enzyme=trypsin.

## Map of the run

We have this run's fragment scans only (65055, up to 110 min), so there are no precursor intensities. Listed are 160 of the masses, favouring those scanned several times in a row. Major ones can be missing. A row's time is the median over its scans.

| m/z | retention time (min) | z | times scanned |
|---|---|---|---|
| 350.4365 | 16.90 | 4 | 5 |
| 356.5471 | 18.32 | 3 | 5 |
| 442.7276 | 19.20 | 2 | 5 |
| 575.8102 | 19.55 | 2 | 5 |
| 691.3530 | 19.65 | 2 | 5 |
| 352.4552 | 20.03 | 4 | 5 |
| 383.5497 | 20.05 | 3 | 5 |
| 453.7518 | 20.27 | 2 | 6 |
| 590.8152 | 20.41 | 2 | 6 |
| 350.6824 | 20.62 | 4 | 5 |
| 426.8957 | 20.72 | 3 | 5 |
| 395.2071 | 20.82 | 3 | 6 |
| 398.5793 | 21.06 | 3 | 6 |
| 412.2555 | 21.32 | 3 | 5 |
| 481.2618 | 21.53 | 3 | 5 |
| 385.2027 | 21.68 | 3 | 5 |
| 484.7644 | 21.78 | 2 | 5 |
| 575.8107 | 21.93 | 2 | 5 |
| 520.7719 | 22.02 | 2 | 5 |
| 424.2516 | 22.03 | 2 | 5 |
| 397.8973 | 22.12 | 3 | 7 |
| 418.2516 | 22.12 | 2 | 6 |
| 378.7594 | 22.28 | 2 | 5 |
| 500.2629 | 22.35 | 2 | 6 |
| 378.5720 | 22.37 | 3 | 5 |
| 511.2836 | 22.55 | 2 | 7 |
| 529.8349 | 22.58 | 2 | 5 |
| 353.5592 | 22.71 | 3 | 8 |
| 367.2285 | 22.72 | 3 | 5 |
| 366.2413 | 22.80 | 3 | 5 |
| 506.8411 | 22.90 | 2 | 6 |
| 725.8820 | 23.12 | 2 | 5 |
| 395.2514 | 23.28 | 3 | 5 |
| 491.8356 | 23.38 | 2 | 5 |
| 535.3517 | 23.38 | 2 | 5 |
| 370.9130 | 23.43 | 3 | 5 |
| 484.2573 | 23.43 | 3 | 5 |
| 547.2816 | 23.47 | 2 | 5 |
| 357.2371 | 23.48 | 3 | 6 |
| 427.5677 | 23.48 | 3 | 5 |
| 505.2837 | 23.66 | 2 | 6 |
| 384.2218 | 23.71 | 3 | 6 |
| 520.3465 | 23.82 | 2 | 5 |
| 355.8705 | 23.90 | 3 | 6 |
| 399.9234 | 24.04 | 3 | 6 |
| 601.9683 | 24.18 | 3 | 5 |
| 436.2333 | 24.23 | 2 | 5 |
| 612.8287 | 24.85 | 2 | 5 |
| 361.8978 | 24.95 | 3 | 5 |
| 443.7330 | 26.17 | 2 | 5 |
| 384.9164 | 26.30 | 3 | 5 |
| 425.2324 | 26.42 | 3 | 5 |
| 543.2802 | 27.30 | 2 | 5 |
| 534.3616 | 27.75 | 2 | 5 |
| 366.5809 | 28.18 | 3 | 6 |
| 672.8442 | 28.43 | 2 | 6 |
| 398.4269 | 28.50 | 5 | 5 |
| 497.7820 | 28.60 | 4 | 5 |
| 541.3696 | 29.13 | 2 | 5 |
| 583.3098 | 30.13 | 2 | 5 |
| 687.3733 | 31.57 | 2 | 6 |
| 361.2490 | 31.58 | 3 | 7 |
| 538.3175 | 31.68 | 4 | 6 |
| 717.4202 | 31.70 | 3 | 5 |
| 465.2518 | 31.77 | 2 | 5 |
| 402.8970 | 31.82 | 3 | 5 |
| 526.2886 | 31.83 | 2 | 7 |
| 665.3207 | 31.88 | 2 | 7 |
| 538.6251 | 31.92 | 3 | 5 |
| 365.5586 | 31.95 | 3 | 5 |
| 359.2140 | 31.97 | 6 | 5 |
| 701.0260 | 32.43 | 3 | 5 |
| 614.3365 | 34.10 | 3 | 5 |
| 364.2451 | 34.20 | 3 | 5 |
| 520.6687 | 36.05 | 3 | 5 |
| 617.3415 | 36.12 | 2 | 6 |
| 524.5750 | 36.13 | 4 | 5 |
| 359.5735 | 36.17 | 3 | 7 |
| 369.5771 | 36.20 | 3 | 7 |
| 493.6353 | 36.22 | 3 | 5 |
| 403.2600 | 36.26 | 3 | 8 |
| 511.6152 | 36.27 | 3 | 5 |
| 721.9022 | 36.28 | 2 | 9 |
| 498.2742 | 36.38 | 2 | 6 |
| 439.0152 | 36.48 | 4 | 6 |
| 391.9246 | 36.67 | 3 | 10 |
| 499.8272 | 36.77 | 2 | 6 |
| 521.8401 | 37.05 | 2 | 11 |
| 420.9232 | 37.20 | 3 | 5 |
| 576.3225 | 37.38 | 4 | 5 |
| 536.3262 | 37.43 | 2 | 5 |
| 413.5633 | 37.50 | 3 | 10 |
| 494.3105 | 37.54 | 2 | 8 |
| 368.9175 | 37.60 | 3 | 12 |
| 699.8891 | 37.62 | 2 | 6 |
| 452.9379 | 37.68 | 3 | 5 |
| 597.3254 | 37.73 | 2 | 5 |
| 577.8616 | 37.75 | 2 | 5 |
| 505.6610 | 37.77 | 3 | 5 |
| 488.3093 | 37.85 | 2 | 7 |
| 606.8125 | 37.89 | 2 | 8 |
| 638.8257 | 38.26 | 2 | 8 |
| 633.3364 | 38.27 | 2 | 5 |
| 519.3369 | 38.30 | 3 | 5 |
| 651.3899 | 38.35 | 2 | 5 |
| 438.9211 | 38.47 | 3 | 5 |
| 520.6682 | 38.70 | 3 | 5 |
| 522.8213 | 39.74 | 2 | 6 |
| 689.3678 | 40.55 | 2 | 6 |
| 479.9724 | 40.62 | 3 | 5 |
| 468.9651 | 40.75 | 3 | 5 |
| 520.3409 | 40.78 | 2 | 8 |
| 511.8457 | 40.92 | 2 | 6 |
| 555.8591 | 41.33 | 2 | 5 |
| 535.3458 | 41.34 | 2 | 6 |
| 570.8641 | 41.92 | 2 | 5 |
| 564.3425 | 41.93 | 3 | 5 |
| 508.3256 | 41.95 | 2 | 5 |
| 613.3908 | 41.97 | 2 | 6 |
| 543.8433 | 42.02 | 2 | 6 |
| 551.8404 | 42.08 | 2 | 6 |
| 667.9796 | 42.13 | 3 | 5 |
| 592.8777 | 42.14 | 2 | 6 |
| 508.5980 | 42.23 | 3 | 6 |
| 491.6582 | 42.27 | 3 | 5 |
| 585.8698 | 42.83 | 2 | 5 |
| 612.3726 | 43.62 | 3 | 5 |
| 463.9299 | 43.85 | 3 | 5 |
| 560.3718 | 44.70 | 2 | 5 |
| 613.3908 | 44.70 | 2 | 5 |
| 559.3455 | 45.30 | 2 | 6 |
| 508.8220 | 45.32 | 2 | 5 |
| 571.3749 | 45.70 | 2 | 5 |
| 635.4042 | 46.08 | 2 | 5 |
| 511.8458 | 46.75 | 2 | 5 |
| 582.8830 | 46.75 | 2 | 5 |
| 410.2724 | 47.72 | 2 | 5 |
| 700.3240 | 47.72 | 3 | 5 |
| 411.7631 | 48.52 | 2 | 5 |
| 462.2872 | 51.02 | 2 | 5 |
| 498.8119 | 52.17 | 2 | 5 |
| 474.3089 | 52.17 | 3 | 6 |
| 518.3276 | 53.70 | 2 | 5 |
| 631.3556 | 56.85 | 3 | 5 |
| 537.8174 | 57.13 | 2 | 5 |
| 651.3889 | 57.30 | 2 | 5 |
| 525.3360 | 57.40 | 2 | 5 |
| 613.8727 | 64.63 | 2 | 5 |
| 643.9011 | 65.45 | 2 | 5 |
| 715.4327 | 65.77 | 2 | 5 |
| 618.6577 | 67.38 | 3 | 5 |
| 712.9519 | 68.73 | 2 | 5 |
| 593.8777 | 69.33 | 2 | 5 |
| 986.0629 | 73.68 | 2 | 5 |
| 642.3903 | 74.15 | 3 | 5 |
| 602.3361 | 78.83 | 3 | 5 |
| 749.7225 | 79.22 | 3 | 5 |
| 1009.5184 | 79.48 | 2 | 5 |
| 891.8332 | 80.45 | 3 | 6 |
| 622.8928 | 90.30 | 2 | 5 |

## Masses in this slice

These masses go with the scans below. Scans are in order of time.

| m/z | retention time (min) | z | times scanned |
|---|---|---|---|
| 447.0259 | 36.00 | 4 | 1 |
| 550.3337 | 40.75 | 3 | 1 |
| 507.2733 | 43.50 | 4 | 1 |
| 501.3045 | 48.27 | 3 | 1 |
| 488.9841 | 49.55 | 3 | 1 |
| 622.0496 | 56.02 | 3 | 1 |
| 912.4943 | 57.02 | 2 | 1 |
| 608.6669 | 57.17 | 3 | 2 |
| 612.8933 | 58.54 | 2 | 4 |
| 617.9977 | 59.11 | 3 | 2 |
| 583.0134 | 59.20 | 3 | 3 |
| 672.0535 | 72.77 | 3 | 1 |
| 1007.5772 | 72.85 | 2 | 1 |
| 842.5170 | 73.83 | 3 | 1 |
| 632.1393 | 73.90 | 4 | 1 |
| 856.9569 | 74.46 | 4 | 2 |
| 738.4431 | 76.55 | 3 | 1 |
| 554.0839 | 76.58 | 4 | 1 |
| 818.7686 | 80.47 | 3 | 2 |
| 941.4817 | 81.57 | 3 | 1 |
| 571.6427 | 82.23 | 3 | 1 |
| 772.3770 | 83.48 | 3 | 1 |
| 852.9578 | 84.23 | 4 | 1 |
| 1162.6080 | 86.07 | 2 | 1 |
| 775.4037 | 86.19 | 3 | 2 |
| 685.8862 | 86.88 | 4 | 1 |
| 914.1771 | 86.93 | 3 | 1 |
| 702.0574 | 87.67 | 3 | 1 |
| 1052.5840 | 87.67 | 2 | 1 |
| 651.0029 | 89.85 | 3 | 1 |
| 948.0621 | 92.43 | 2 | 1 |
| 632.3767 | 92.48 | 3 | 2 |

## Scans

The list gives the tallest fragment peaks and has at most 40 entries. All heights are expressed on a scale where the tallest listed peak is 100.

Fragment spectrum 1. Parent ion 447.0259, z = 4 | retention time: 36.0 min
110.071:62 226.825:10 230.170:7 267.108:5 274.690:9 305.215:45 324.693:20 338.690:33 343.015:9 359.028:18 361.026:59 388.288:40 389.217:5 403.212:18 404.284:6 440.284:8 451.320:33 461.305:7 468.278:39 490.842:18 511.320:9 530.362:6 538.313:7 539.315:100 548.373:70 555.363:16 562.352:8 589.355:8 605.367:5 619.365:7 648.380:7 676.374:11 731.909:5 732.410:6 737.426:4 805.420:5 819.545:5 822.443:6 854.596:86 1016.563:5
Ranking:
#1 (tmtpro)-YAHEK(tmtpro)PK(tmtpro), probability 99%
What each peak is: 110.071 immonium H, 267.108 int HE, 274.690 y2²⁺, 305.215 cleaved tag, 338.690 b3²⁺, 403.212 b4²⁺, 440.284 a1, 451.320 y1, 468.278 b1, 490.842 y3²⁺, 511.320 a2, 530.362 y2-H2O, 539.315 b2, 548.373 y2, 555.363 y4²⁺, 562.352 int EK(tmtpro), 619.365 b5²⁺, 648.380 a3, 676.374 b3, 805.420 b4

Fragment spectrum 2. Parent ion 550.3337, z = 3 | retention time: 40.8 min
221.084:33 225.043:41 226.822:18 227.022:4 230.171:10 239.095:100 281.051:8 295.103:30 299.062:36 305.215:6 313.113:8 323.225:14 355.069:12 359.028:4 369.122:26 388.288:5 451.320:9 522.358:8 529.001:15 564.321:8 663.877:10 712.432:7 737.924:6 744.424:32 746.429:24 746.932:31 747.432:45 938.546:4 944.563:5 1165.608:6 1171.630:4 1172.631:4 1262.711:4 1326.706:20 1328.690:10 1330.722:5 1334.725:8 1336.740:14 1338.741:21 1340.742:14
Ranking:
#1 (tmtpro)-K(tmtpro)SGMDAK(tmtpro), probability 15%
#2 (tmtpro)-K(tmtpro)SMGDAK(tmtpro), probability 15%
#3 something else, probability 70%
What each peak is for the leading candidate: 305.215 cleaved tag, 451.320 y1, 522.358 y2, 564.321 b5²⁺

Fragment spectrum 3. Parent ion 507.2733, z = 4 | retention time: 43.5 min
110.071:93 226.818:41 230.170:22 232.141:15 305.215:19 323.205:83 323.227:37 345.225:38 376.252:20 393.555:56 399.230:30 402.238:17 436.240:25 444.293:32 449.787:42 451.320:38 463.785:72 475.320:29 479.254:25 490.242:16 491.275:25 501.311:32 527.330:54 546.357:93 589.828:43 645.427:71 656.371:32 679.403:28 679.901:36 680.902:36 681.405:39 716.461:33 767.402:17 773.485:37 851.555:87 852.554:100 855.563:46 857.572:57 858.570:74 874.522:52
Ranking: no peptide assigned

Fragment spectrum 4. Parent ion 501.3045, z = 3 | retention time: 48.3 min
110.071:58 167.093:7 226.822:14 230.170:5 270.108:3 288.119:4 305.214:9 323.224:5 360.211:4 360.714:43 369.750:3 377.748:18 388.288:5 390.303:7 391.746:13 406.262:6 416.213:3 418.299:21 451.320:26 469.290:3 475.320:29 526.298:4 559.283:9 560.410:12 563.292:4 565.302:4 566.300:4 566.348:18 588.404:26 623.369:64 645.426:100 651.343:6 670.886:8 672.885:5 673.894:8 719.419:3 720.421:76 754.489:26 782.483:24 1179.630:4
Ranking:
#1 (tmtpro)-IGIGHPGDK(tmtpro), probability 99%
What each peak is: 110.071 immonium H, 270.108 int PGD, 305.214 cleaved tag, 360.714 y4²⁺, 390.303 a1, 391.746 b5²⁺, 418.299 b1, 451.320 y1, 475.320 b2, 526.298 b8²⁺, 560.410 a3, 566.348 y2, 588.404 b3, 623.369 y3, 645.426 b4, 720.421 y4, 754.489 a5, 782.483 b5

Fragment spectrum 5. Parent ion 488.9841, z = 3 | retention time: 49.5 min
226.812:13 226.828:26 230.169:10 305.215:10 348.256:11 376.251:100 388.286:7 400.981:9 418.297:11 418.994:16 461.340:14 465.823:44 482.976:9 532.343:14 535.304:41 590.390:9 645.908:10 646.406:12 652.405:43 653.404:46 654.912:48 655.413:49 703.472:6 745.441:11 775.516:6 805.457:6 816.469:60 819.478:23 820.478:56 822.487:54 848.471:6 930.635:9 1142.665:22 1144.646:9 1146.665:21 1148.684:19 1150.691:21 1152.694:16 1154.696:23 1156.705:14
Ranking:
#1 (tmtpro)-TEPLLK(tmtpro)R, probability 90%
What each peak is: 305.215 cleaved tag, 465.823 y5²⁺, 482.976 parent-H2O³⁺, 535.304 b2, 590.390 y2-NH3, 703.472 y3-NH3, 745.441 b4, 930.635 y5

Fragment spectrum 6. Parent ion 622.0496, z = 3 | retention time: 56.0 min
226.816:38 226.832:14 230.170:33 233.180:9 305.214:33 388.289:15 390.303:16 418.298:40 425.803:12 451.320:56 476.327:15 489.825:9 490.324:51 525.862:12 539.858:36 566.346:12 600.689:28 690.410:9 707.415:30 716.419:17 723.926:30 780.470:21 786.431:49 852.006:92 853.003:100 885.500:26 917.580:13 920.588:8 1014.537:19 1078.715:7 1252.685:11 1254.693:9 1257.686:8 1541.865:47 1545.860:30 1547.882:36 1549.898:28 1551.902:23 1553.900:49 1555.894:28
Ranking:
#1 (tmtpro)-IK(tmtpro)EVYGDK(tmtpro), probability 99%
What each peak is: 305.214 cleaved tag, 390.303 a1, 418.298 b1, 425.803 b2²⁺, 451.320 y1, 490.324 b3²⁺, 539.858 b4²⁺, 566.346 y2, 707.415 b7²⁺, 723.926 y7²⁺, 786.431 y4, 885.500 y5, 1014.537 y6, 1078.715 b4

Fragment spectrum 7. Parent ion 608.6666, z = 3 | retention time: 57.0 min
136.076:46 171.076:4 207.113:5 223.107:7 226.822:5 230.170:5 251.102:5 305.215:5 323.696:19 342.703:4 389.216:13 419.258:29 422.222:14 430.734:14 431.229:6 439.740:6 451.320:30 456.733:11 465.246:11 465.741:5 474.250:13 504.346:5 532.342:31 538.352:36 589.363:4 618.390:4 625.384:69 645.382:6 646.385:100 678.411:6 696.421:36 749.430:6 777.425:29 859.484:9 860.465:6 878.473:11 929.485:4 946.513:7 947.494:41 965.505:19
Ranking:
#1 (tmtpro)-NINMTSYASSK(tmtpro), probability 99%
What each peak is: 136.076 immonium Y, 223.107 int SY-CO, 251.102 int SY, 305.215 cleaved tag, 419.258 b1, 451.320 y1, 465.246 y6-NH3²⁺, 504.346 a2, 532.342 b2, 538.352 y2, 618.390 a3, 625.384 y3, 646.385 b3, 678.411 y4-H2O, 696.421 y4, 749.430 a4, 777.425 b4, 859.484 y5, 860.465 b5-H2O, 878.473 b5, 929.485 y6-NH3, 946.513 y6, 947.494 b6-H2O, 965.505 b6

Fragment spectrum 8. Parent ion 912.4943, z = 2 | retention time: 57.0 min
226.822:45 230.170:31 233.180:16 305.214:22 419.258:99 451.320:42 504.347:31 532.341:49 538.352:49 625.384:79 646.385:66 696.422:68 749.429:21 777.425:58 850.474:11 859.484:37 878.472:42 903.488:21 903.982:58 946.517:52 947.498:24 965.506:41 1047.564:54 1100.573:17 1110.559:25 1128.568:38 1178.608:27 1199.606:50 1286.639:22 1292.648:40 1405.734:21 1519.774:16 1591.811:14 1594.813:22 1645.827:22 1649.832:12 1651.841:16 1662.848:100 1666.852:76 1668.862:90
Same neutral mass as scan 7, at another charge and at about the same time. Shared peaks include that scan's b5, b6, y1, y2, y3, y4, y5 and y6.
Ranking:
#1 (tmtpro)-NINMTSYASSK(tmtpro), probability 99%
What each peak is: 305.214 cleaved tag, 419.258 b1, 451.320 y1, 504.347 a2, 532.341 b2, 538.352 y2, 625.384 y3, 646.385 b3, 696.422 y4, 749.429 a4, 777.425 b4, 850.474 a5, 859.484 y5, 878.472 b5, 903.488 parent-H2O²⁺, 903.982 parent-NH3²⁺, 946.517 y6, 947.498 b6-H2O, 965.506 b6, 1047.564 y7, 1100.573 a7, 1110.559 b7-H2O, 1128.568 b7, 1178.608 y8, 1199.606 b8, 1286.639 b9, 1292.648 y9, 1405.734 y10

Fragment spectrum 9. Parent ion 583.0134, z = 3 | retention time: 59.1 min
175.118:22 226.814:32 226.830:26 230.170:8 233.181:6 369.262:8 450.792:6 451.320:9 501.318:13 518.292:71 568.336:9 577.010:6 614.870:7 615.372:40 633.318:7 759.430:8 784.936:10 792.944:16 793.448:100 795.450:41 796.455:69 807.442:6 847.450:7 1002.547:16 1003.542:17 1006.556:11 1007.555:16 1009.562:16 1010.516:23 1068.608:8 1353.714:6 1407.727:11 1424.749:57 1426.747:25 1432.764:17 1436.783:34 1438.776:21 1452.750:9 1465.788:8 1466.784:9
Ranking:
#1 (tmtpro)-K(tmtpro)YTIDLTER, probability 99%
What each peak is: 175.118 y1, 369.262 b1²⁺, 450.792 b2²⁺, 501.318 b3²⁺, 518.292 y4, 577.010 parent-H2O³⁺, 615.372 b5²⁺, 633.318 y5, 847.450 y7, 1010.516 y8

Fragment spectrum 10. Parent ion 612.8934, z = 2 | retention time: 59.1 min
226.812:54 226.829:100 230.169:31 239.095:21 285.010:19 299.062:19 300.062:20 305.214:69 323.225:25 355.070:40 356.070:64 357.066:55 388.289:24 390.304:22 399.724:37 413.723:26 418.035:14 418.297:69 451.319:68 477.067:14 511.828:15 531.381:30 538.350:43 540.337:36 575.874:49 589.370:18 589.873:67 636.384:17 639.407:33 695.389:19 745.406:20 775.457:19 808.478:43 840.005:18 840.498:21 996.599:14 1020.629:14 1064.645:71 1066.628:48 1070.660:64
Ranking: unidentified

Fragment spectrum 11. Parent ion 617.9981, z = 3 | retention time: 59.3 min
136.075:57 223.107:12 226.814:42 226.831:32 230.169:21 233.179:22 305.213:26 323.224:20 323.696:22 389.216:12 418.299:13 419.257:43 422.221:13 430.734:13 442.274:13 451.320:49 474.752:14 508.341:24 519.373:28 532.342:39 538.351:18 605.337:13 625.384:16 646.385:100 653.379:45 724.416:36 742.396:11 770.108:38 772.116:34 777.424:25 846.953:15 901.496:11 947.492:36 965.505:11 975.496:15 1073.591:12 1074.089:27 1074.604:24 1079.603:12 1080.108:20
Compared with scan 7, this peptide measures about 27.99 Da heavier. The peaks in common include scan 7's b1, b2, b3, b4, b6, y1 and y2. Shifted by that mass: scan 7's y3 to 653.379, y4 to 724.416.
Ranking:
#1 (tmtpro)-NINMTSYAS(fo)SK(tmtpro), probability 85%
#2 something else, probability 15%
What each peak is: 136.075 immonium Y, 305.213 cleaved tag, 419.257 b1, 451.320 y1, 532.342 b2, 538.351 y2, 646.385 b3, 653.379 y3, 724.416 y4, 777.424 b4, 947.492 b6-H2O, 965.505 b6

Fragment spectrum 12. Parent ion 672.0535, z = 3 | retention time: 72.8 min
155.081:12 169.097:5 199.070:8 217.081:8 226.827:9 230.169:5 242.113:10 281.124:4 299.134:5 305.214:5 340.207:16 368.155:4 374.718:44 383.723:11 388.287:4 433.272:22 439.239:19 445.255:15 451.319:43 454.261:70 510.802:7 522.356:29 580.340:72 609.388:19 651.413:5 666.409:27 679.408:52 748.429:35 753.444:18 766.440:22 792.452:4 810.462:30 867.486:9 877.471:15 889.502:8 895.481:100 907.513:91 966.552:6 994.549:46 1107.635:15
Ranking:
#1 (tmtpro)-GAFVSEVLPGSGSAK(tmtpro), probability 99%
What each peak is: 155.081 int PG, 199.070 int SE-H2O, 217.081 int SE, 242.113 int PGS, 299.134 int PGSG, 305.214 cleaved tag, 433.272 b2, 445.255 y7-H2O²⁺, 451.319 y1, 454.261 y7²⁺, 510.802 y8²⁺, 522.356 y2, 580.340 b3, 609.388 y3, 651.413 a4, 666.409 y4, 679.408 b4, 748.429 b5-H2O, 753.444 y5, 766.440 b5, 792.452 y6-H2O, 810.462 y6, 867.486 a6, 877.471 b6-H2O, 889.502 y7-H2O, 895.481 b6, 907.513 y7, 966.552 a7, 994.549 b7, 1107.635 b8

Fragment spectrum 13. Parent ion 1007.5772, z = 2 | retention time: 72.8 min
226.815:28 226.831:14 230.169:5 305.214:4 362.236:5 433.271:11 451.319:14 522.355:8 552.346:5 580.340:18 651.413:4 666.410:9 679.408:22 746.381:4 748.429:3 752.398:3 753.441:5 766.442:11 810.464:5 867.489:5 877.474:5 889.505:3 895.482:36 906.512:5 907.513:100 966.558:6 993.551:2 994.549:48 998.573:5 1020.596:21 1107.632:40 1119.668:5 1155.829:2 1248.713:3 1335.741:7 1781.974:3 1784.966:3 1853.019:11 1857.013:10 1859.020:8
The same neutral mass as scan 12, in a different charge state and at about the same time. Recurring here: that scan's b7, b8, y1, y2, y4, y5, y6 and y7.
Ranking:
#1 (tmtpro)-GAFVSEVLPGSGSAK(tmtpro), probability 99%
What each peak is: 305.214 cleaved tag, 362.236 b1, 433.271 b2, 451.319 y1, 522.355 y2, 552.346 a3, 580.340 b3, 651.413 a4, 666.410 y4, 679.408 b4, 748.429 b5-H2O, 753.441 y5, 766.442 b5, 810.464 y6, 867.489 a6, 877.474 b6-H2O, 889.505 y7-H2O, 895.482 b6, 907.513 y7, 966.558 a7, 994.549 b7, 998.573 parent-H2O²⁺, 1020.596 y8, 1107.632 b8, 1119.668 y9, 1248.713 y10, 1335.741 y11

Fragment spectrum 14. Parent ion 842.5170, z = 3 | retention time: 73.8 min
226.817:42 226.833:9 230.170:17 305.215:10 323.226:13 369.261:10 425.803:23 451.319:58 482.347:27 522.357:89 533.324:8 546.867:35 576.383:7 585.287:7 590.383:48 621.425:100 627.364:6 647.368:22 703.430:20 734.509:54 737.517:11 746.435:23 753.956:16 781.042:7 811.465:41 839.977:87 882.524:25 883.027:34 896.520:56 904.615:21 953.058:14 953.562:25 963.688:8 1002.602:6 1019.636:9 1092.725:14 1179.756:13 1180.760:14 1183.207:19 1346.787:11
Ranking:
#1 (tmtpro)-K(tmtpro)LIESPETDGLIVAK(tmtpro), probability 99%
What each peak is: 305.215 cleaved tag, 369.261 b1²⁺, 425.803 b2²⁺, 451.319 y1, 482.347 b3²⁺, 522.357 y2, 546.867 b4²⁺, 590.383 b5²⁺, 621.425 y3, 703.430 b7²⁺, 734.509 y4, 737.517 b1, 753.956 b8²⁺, 811.465 b9²⁺, 839.977 b10²⁺, 896.520 b11²⁺, 904.615 y6, 953.058 b12²⁺, 953.562 b12²⁺ M+1, 963.688 b3, 1002.602 b13²⁺, 1019.636 y7, 1092.725 b4, 1179.756 b5, 1180.760 b5 M+1, 1346.787 y10

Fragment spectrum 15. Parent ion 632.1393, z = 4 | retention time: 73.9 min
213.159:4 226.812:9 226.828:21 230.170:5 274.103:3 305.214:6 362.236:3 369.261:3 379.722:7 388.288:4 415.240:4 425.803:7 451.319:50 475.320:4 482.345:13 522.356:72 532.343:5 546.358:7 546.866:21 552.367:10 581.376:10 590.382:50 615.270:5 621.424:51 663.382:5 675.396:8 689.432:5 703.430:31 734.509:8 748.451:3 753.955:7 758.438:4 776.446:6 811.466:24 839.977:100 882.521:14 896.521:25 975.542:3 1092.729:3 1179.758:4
The same neutral mass as scan 14, in a different charge state and at about the same time. Recurring here: that scan's b8²⁺, b9²⁺, b10²⁺, b11²⁺, y1, y2, y3 and y4.
Ranking:
#1 (tmtpro)-K(tmtpro)LIESPETDGLIVAK(tmtpro), probability 99%
What each peak is: 213.159 int IV, 274.103 int TDG, 305.214 cleaved tag, 369.261 b1²⁺, 425.803 b2²⁺, 451.319 y1, 482.345 b3²⁺, 522.356 y2, 546.866 b4²⁺, 581.376 b5-H2O²⁺, 590.382 b5²⁺, 621.424 y3, 703.430 b7²⁺, 734.509 y4, 753.955 b8²⁺, 811.466 b9²⁺, 839.977 b10²⁺, 896.521 b11²⁺, 1092.729 b4, 1179.758 b5

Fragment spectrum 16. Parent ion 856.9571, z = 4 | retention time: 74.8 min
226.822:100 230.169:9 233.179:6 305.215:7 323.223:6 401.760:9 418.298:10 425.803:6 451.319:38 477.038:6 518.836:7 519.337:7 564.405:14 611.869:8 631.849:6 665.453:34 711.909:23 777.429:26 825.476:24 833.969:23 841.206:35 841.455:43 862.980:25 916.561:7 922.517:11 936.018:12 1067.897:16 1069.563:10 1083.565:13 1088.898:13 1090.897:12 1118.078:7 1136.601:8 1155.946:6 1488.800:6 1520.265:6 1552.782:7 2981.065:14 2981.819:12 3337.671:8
Ranking:
#1 (tmtpro)-IK(tmtpro)GEGEAEMLGFYEAM(ox)QNHTIK(tmtpro), probability 99%
What each peak is: 305.215 cleaved tag, 401.760 y4²⁺, 418.298 b1, 425.803 b2²⁺, 451.319 y1, 518.836 b4²⁺, 519.337 b4²⁺ M+1, 564.405 y2, 611.869 b6²⁺, 631.849 y8²⁺, 665.453 y3, 711.909 b8²⁺, 777.429 b9²⁺, 833.969 b10²⁺, 916.561 y5, 936.018 b12²⁺

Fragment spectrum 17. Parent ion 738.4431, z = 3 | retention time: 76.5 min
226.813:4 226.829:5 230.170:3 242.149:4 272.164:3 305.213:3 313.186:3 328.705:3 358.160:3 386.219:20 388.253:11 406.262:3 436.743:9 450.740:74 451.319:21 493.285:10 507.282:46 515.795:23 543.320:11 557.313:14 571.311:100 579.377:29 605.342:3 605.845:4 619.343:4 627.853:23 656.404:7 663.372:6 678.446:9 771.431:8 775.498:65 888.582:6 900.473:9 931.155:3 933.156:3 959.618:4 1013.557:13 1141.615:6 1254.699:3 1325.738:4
Ranking:
#1 (tmtpro)-THIDELQLALPVQK(tmtpro), probability 99%
What each peak is: 242.149 int LQ, 272.164 b2²⁺, 305.213 cleaved tag, 313.186 int QLA, 328.705 b3²⁺, 358.160 int IDE, 386.219 b4²⁺, 388.253 y4²⁺, 406.262 b1, 450.740 b5²⁺, 451.319 y1, 507.282 b6²⁺, 543.320 b2, 571.311 b7²⁺, 579.377 y2, 619.343 b8-NH3²⁺, 627.853 b8²⁺, 656.404 b3, 663.372 b9²⁺, 678.446 y3, 771.431 b4, 775.498 y4, 888.582 y5, 900.473 b5, 959.618 y6, 1013.557 b6, 1141.615 b7, 1254.699 b8, 1325.738 b9

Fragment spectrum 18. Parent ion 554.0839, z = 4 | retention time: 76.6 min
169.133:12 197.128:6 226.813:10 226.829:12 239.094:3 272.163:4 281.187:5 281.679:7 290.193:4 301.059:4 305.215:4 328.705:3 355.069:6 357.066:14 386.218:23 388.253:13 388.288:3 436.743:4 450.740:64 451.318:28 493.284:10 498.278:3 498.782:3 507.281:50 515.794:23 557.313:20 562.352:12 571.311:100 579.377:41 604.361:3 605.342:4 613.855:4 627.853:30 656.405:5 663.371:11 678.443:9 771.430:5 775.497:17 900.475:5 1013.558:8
The same neutral mass as scan 17, at another charge and at about the same time. Recurring here: that scan's b7²⁺, b8²⁺, b9²⁺, y1, y2, y3, y4 and y4²⁺.
Ranking:
#1 (tmtpro)-THIDELQLALPVQK(tmtpro), probability 99%
What each peak is: 169.133 int PV-CO, 197.128 int PV, 272.163 b2²⁺, 281.679 y2-NH3²⁺, 290.193 y2²⁺, 305.215 cleaved tag, 328.705 b3²⁺, 386.218 b4²⁺, 388.253 y4²⁺, 450.740 b5²⁺, 451.318 y1, 498.278 b6-H2O²⁺, 498.782 b6-H2O²⁺ M+1, 507.281 b6²⁺, 562.352 y2-NH3, 571.311 b7²⁺, 579.377 y2, 627.853 b8²⁺, 656.405 b3, 663.371 b9²⁺, 678.443 y3, 771.430 b4, 775.497 y4, 900.475 b5, 1013.558 b6

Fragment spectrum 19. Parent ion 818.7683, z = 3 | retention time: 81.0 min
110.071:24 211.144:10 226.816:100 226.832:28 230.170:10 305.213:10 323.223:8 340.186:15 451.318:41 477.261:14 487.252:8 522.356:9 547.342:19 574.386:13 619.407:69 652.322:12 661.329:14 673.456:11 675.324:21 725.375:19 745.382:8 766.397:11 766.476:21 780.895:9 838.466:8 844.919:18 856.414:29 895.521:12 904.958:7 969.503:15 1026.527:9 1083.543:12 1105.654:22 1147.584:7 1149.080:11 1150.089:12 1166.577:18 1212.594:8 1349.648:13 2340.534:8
Ranking:
#1 (tmtpro)-GDFTMIGGT(fo)HPIEFPAK(tmtpro), probability 90%
What each peak is: 110.071 immonium H, 211.144 int PI, 305.213 cleaved tag, 340.186 int PIE, 451.318 y1, 477.261 b2, 487.252 int PIEF, 522.356 y2, 619.407 y3, 675.324 b10²⁺, 725.375 b4, 766.476 y4, 844.919 b13²⁺, 856.414 b5, 895.521 y5, 969.503 b6, 1026.527 b7, 1083.543 b8, 1105.654 y7, 1212.594 b9, 1349.648 b10

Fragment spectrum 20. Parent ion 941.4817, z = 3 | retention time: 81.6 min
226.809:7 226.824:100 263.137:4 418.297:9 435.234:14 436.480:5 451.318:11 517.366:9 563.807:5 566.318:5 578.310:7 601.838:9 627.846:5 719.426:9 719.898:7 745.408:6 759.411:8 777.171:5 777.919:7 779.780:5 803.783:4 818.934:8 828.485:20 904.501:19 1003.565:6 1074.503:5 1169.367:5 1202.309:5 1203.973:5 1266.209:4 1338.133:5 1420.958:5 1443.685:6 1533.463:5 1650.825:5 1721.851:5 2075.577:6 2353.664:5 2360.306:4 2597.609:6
Ranking:
#1 (tmtpro)-IVSDGQVQALGDLM(ox)GGDSPLNPYR, probability 90%
What each peak is: 418.297 b1, 435.234 y3, 517.366 b2, 719.426 b4, 759.411 y6, 904.501 b6, 1003.565 b7, 1443.685 y14-CH4SO

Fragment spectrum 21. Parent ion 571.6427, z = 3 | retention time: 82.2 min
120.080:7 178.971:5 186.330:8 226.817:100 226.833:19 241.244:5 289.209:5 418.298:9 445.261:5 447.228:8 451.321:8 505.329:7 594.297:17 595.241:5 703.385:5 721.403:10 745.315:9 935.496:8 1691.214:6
Ranking:
#1 (tmtpro)-LSESVDALFGNTR, probability 99%
What each peak is: 120.080 immonium F, 418.298 b1, 447.228 y4, 505.329 b2, 594.297 y5, 721.403 b4, 935.496 b6

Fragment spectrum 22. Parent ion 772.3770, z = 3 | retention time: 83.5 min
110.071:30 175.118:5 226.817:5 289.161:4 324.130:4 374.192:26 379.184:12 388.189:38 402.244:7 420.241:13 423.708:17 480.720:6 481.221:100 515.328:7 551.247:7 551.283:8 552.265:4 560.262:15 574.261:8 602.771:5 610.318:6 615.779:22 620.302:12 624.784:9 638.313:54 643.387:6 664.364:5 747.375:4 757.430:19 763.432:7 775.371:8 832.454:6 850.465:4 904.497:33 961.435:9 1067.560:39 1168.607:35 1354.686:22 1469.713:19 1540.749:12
Ranking:
#1 (tmtpro)-DMSHADWTYFNQLLNR, probability 99%
What each peak is: 110.071 immonium H, 175.118 y1, 289.161 y2, 324.130 int HAD, 379.184 b4-H2O²⁺, 388.189 b4²⁺, 402.244 y3, 420.241 b1, 423.708 b5²⁺, 481.221 b6²⁺, 515.328 y4, 551.283 b2, 574.261 b7²⁺, 610.318 a3, 615.779 b8-H2O²⁺, 620.302 b3-H2O, 624.784 b8²⁺, 638.313 b3, 643.387 y5, 747.375 a4, 757.430 y6, 775.371 b4, 904.497 y7, 961.435 b6, 1067.560 y8, 1168.607 y9, 1354.686 y10, 1469.713 y11, 1540.749 y12

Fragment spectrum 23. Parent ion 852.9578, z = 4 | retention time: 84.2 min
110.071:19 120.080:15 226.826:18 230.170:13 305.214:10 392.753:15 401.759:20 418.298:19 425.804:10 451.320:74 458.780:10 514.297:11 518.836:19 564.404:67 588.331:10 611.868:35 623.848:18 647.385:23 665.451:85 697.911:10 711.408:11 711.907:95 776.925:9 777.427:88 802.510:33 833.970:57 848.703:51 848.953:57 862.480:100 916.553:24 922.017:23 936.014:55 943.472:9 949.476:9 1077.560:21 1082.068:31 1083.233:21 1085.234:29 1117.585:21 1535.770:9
Relative to scan 16, the neutral mass is about 16.00 Da lighter. Shared peaks include that scan's b9²⁺, b10²⁺, b12²⁺, y1, y2, y3, y4²⁺ and y5. Shifted by that mass, divided by the ion's charge: that scan's y8²⁺ to 623.848.
Ranking:
#1 (tmtpro)-IK(tmtpro)GEGEAEMLGFYEAMQNHTIK(tmtpro), probability 99%
What each peak is: 110.071 immonium H, 120.080 immonium F, 305.214 cleaved tag, 392.753 y4-H2O²⁺, 401.759 y4²⁺, 418.298 b1, 425.804 b2²⁺, 451.320 y1, 458.780 y5²⁺, 514.297 y6-NH3²⁺, 518.836 b4²⁺, 564.404 y2, 588.331 y7²⁺, 611.868 b6²⁺, 623.848 y8²⁺, 647.385 b7²⁺, 665.451 y3, 711.907 b8²⁺, 777.427 b9²⁺, 802.510 y4, 833.970 b10²⁺, 848.703 parent-NH3⁴⁺, 848.953 parent-NH3⁴⁺ M+1, 862.480 b11²⁺, 916.553 y5, 936.014 b12²⁺, 1082.068 b14²⁺, 1117.585 b15²⁺

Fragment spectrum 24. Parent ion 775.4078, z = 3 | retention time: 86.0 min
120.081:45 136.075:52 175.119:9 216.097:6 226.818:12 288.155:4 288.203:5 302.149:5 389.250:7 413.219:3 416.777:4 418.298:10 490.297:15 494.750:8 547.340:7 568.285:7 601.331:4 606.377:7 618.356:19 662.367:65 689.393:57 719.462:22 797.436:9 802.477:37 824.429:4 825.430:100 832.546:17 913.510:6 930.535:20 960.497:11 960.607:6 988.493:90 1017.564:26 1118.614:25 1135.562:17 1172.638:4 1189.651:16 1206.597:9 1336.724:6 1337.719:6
Ranking:
#1 (tmtpro)-IEDYYFATSQLAQTTLR, probability 99%
What each peak is: 120.081 immonium F, 136.075 immonium Y, 175.119 y1, 216.097 int SQ, 288.203 y2, 389.250 y3, 418.298 b1, 490.297 y4, 547.340 b2, 601.331 y5-NH3, 618.356 y5, 662.367 b3, 689.393 y6, 797.436 a4, 802.477 y7, 825.430 b4, 913.510 y8-NH3, 930.535 y8, 960.497 a5, 988.493 b5, 1017.564 y9, 1118.614 y10, 1135.562 b6, 1189.651 y11, 1206.597 b7, 1336.724 y12, 1337.719 y12 M+1

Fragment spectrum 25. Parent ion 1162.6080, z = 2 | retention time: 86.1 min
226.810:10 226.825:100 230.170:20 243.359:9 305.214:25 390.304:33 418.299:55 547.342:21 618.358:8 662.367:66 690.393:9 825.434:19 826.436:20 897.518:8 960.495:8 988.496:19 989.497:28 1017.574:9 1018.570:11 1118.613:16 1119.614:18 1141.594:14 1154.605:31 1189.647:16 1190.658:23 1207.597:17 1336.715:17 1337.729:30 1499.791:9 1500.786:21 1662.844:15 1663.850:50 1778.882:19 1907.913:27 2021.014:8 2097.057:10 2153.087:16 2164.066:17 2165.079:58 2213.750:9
Same neutral mass as scan 24, in a different charge state and at about the same time. The peaks in common include that scan's b3, b4, b5, y5, y9, y10, y11 and y12.
Ranking:
#1 (tmtpro)-IEDYYFATSQLAQTTLR, probability 99%
What each peak is: 305.214 cleaved tag, 390.304 a1, 418.299 b1, 547.342 b2, 618.358 y5, 662.367 b3, 825.434 b4, 826.436 b4 M+1, 960.495 a5, 988.496 b5, 1017.574 y9, 1018.570 y9 M+1, 1118.613 y10, 1119.614 y10 M+1, 1189.647 y11, 1190.658 y11 M+1, 1336.715 y12, 1499.791 y13, 1662.844 y14

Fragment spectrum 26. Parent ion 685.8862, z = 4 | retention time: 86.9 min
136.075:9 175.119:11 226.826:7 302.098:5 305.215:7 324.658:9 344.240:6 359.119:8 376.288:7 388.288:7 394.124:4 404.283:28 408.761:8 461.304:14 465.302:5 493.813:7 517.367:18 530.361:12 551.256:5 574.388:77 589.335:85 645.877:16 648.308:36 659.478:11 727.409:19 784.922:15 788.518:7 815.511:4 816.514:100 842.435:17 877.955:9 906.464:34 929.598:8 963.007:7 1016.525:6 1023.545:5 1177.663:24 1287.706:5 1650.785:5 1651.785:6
Ranking:
#1 (tmtpro)-VLGLELGADDYLPK(tmtpro)PFNDR, probability 99%
What each peak is: 136.075 immonium Y, 175.119 y1, 302.098 int ADD, 305.215 cleaved tag, 324.658 y5²⁺, 359.119 int GADD, 376.288 a1, 394.124 int DDY, 404.283 b1, 517.367 b2, 530.361 int PK(tmtpro), 551.256 y4, 574.388 b3, 589.335 y7²⁺, 645.877 y8²⁺, 648.308 y5, 727.409 y9²⁺, 784.922 y10²⁺, 788.518 a5, 816.514 b5, 842.435 y11²⁺, 877.955 y12²⁺, 906.464 y13²⁺, 929.598 b6, 963.007 y14²⁺, 1177.663 y7, 1287.706 b10

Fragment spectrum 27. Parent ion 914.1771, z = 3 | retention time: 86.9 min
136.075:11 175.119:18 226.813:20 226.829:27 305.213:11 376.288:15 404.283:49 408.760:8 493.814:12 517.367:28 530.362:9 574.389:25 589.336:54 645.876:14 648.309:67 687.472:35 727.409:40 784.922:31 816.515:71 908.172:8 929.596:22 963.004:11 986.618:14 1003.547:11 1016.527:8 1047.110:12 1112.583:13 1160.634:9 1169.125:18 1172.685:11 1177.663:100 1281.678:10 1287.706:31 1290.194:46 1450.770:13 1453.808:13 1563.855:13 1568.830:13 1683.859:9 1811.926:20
Same neutral mass as scan 26, at another charge and at about the same time. The peaks in common include that scan's y1, y5, y7, y7²⁺, y8²⁺, y9²⁺, y10²⁺ and y14²⁺.
Ranking:
#1 (tmtpro)-VLGLELGADDYLPK(tmtpro)PFNDR, probability 99%
What each peak is: 136.075 immonium Y, 175.119 y1, 305.213 cleaved tag, 376.288 a1, 404.283 b1, 517.367 b2, 530.362 int PK(tmtpro), 574.389 b3, 589.336 y7²⁺, 645.876 y8²⁺, 648.309 y5, 687.472 b4, 727.409 y9²⁺, 784.922 y10²⁺, 816.515 b5, 908.172 parent-H2O³⁺, 929.596 b6, 963.004 y14²⁺, 986.618 b7, 1003.547 int PK(tmtpro)PFND, 1047.110 b14²⁺, 1112.583 y17²⁺, 1160.634 y7-NH3, 1169.125 y18²⁺, 1172.685 b9, 1177.663 y7, 1287.706 b10, 1450.770 b11, 1453.808 y9, 1563.855 b12, 1568.830 y10, 1683.859 y11, 1811.926 y13

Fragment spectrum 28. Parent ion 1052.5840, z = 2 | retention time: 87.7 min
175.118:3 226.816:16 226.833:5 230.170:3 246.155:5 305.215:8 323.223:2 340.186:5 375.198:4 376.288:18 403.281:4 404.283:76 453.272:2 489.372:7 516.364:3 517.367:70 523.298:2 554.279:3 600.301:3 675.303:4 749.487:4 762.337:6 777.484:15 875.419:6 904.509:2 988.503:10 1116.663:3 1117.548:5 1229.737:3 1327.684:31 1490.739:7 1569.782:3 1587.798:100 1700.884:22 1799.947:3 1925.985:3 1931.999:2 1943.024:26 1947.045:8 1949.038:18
Ranking:
#1 (tmtpro)-VIPYPIEIISGNEEAR, probability 99%
What each peak is: 175.118 y1, 246.155 y2, 305.215 cleaved tag, 340.186 int PIE, 375.198 y3, 376.288 a1, 404.283 b1, 453.272 int PIEI, 489.372 a2, 517.367 b2, 600.301 int PYPIE, 675.303 y6, 749.487 a4, 762.337 y7, 777.484 b4, 875.419 y8, 988.503 y9, 1116.663 b7, 1117.548 y10, 1229.737 b8, 1327.684 y12, 1490.739 y13, 1569.782 y14-H2O, 1587.798 y14, 1700.884 y15

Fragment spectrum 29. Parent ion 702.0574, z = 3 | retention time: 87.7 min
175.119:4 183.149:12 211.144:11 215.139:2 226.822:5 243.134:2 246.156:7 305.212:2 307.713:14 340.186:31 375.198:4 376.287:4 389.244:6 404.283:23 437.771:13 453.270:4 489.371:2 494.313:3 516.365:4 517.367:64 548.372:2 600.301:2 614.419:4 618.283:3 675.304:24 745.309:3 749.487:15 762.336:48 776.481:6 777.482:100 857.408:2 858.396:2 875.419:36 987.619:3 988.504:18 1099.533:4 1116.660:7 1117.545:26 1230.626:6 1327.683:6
The same neutral mass as scan 28, in a different charge state and at about the same time. Recurring here: that scan's y2, y3, y6, y7, y8, y9, y10 and y12.
Ranking:
#1 (tmtpro)-VIPYPIEIISGNEEAR, probability 99%
What each peak is: 175.119 y1, 183.149 int IP-CO, 211.144 int IP, 215.139 int IE-CO, 243.134 int IE, 246.156 y2, 305.212 cleaved tag, 340.186 int PIE, 375.198 y3, 376.287 a1, 404.283 b1, 453.270 int PIEI, 489.371 a2, 517.367 b2, 600.301 int PYPIE, 614.419 b3, 618.283 y5, 675.304 y6, 745.309 y7-NH3, 749.487 a4, 762.336 y7, 777.482 b4, 857.408 y8-H2O, 858.396 y8-NH3, 875.419 y8, 987.619 b6, 988.504 y9, 1099.533 y10-H2O, 1116.660 b7, 1117.545 y10, 1230.626 y11, 1327.683 y12

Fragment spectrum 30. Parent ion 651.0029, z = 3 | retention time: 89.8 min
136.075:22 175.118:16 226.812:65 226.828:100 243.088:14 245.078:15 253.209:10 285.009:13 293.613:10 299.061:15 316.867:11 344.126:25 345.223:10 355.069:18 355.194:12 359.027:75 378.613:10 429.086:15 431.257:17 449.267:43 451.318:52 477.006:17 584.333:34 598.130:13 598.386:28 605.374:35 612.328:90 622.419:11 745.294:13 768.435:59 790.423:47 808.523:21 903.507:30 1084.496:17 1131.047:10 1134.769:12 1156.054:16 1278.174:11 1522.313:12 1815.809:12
Ranking:
#1 (tmtpro)-GSYPMDEVYFILGR, probability 99%
What each peak is: 136.075 immonium Y, 175.118 y1, 344.126 int PMD, 345.223 y3, 431.257 b2-H2O, 449.267 b2, 584.333 a3, 605.374 y5, 612.328 b3, 768.435 y6, 1084.496 b7

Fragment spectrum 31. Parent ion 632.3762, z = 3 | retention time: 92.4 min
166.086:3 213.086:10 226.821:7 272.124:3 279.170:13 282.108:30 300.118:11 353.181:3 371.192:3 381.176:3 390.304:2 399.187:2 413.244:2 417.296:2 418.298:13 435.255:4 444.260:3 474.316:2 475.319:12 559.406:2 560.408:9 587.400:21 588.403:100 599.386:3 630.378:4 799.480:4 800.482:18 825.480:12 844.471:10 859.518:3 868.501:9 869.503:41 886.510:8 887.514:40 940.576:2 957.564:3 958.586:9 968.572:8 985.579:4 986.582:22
Ranking:
#1 (tmtpro)-LPDVDLLPELITPR, probability 90%
What each peak is: 390.304 a1, 413.244 y7²⁺, 418.298 b1, 599.386 y5, 630.378 b3, 825.480 y7, 844.471 b5, 957.564 b6
Probably mixed in: (tmtpro)-LGLPDSVIF, charge 2, m/z 632.88; its peaks: 166.086 y1, 279.170 y2, 475.319 b2, 588.403 b3, 800.482 b5, 887.514 b6, 986.582 b7

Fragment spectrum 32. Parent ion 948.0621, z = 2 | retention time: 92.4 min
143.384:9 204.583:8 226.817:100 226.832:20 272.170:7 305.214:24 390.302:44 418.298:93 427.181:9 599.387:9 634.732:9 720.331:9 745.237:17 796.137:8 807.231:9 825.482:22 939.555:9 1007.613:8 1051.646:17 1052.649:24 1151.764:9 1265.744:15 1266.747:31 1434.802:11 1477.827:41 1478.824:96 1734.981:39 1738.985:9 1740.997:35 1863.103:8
The same neutral mass as scan 31, at another charge and at about the same time. Recurring here: scan 31's b1, y5 and y7.
Ranking:
#1 (tmtpro)-LPDVDLLPELITPR, probability 90%
What each peak is: 272.170 y2, 305.214 cleaved tag, 390.302 a1, 418.298 b1, 427.181 int PDVD, 599.387 y5, 825.482 y7, 939.555 parent-NH3²⁺, 1051.646 y9, 1265.744 y11, 1477.827 y13

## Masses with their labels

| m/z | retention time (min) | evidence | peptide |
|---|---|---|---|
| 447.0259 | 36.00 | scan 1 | (tmtpro)-YAHEK(tmtpro)PK(tmtpro) |
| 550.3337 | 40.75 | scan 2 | (tmtpro)-K(tmtpro)SGMDAK(tmtpro) (only a guess) |
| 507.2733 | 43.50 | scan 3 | unassigned |
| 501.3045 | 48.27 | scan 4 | (tmtpro)-IGIGHPGDK(tmtpro) |
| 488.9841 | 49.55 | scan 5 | (tmtpro)-TEPLLK(tmtpro)R |
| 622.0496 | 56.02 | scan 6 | (tmtpro)-IK(tmtpro)EVYGDK(tmtpro) |
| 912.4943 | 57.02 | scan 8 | (tmtpro)-NINMTSYASSK(tmtpro) |
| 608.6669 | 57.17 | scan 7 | (tmtpro)-NINMTSYASSK(tmtpro) |
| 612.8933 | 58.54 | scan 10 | unassigned |
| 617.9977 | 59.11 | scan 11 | (tmtpro)-NINMTSYAS(fo)SK(tmtpro) |
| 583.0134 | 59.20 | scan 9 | (tmtpro)-K(tmtpro)YTIDLTER |
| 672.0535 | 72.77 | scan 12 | (tmtpro)-GAFVSEVLPGSGSAK(tmtpro) |
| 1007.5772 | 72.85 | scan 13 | (tmtpro)-GAFVSEVLPGSGSAK(tmtpro) |
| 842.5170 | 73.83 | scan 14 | (tmtpro)-K(tmtpro)LIESPETDGLIVAK(tmtpro) |
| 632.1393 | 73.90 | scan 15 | (tmtpro)-K(tmtpro)LIESPETDGLIVAK(tmtpro) |
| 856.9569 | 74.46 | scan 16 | (tmtpro)-IK(tmtpro)GEGEAEMLGFYEAM(ox)QNHTIK(tmtpro) |
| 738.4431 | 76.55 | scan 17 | (tmtpro)-THIDELQLALPVQK(tmtpro) |
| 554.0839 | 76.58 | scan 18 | (tmtpro)-THIDELQLALPVQK(tmtpro) |
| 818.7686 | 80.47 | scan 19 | (tmtpro)-GDFTMIGGT(fo)HPIEFPAK(tmtpro) |
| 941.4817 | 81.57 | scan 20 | (tmtpro)-IVSDGQVQALGDLM(ox)GGDSPLNPYR |
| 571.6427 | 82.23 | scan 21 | (tmtpro)-LSESVDALFGNTR |
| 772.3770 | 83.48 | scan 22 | (tmtpro)-DMSHADWTYFNQLLNR |
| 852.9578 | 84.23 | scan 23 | (tmtpro)-IK(tmtpro)GEGEAEMLGFYEAMQNHTIK(tmtpro) |
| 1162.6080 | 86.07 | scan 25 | (tmtpro)-IEDYYFATSQLAQTTLR |
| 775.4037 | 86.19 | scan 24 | (tmtpro)-IEDYYFATSQLAQTTLR |
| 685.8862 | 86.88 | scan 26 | (tmtpro)-VLGLELGADDYLPK(tmtpro)PFNDR |
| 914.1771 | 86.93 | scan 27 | (tmtpro)-VLGLELGADDYLPK(tmtpro)PFNDR |
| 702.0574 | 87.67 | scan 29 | (tmtpro)-VIPYPIEIISGNEEAR |
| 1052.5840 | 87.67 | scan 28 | (tmtpro)-VIPYPIEIISGNEEAR |
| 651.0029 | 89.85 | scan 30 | (tmtpro)-GSYPMDEVYFILGR |
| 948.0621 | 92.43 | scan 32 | (tmtpro)-LPDVDLLPELITPR |
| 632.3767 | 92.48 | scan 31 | (tmtpro)-LPDVDLLPELITPR |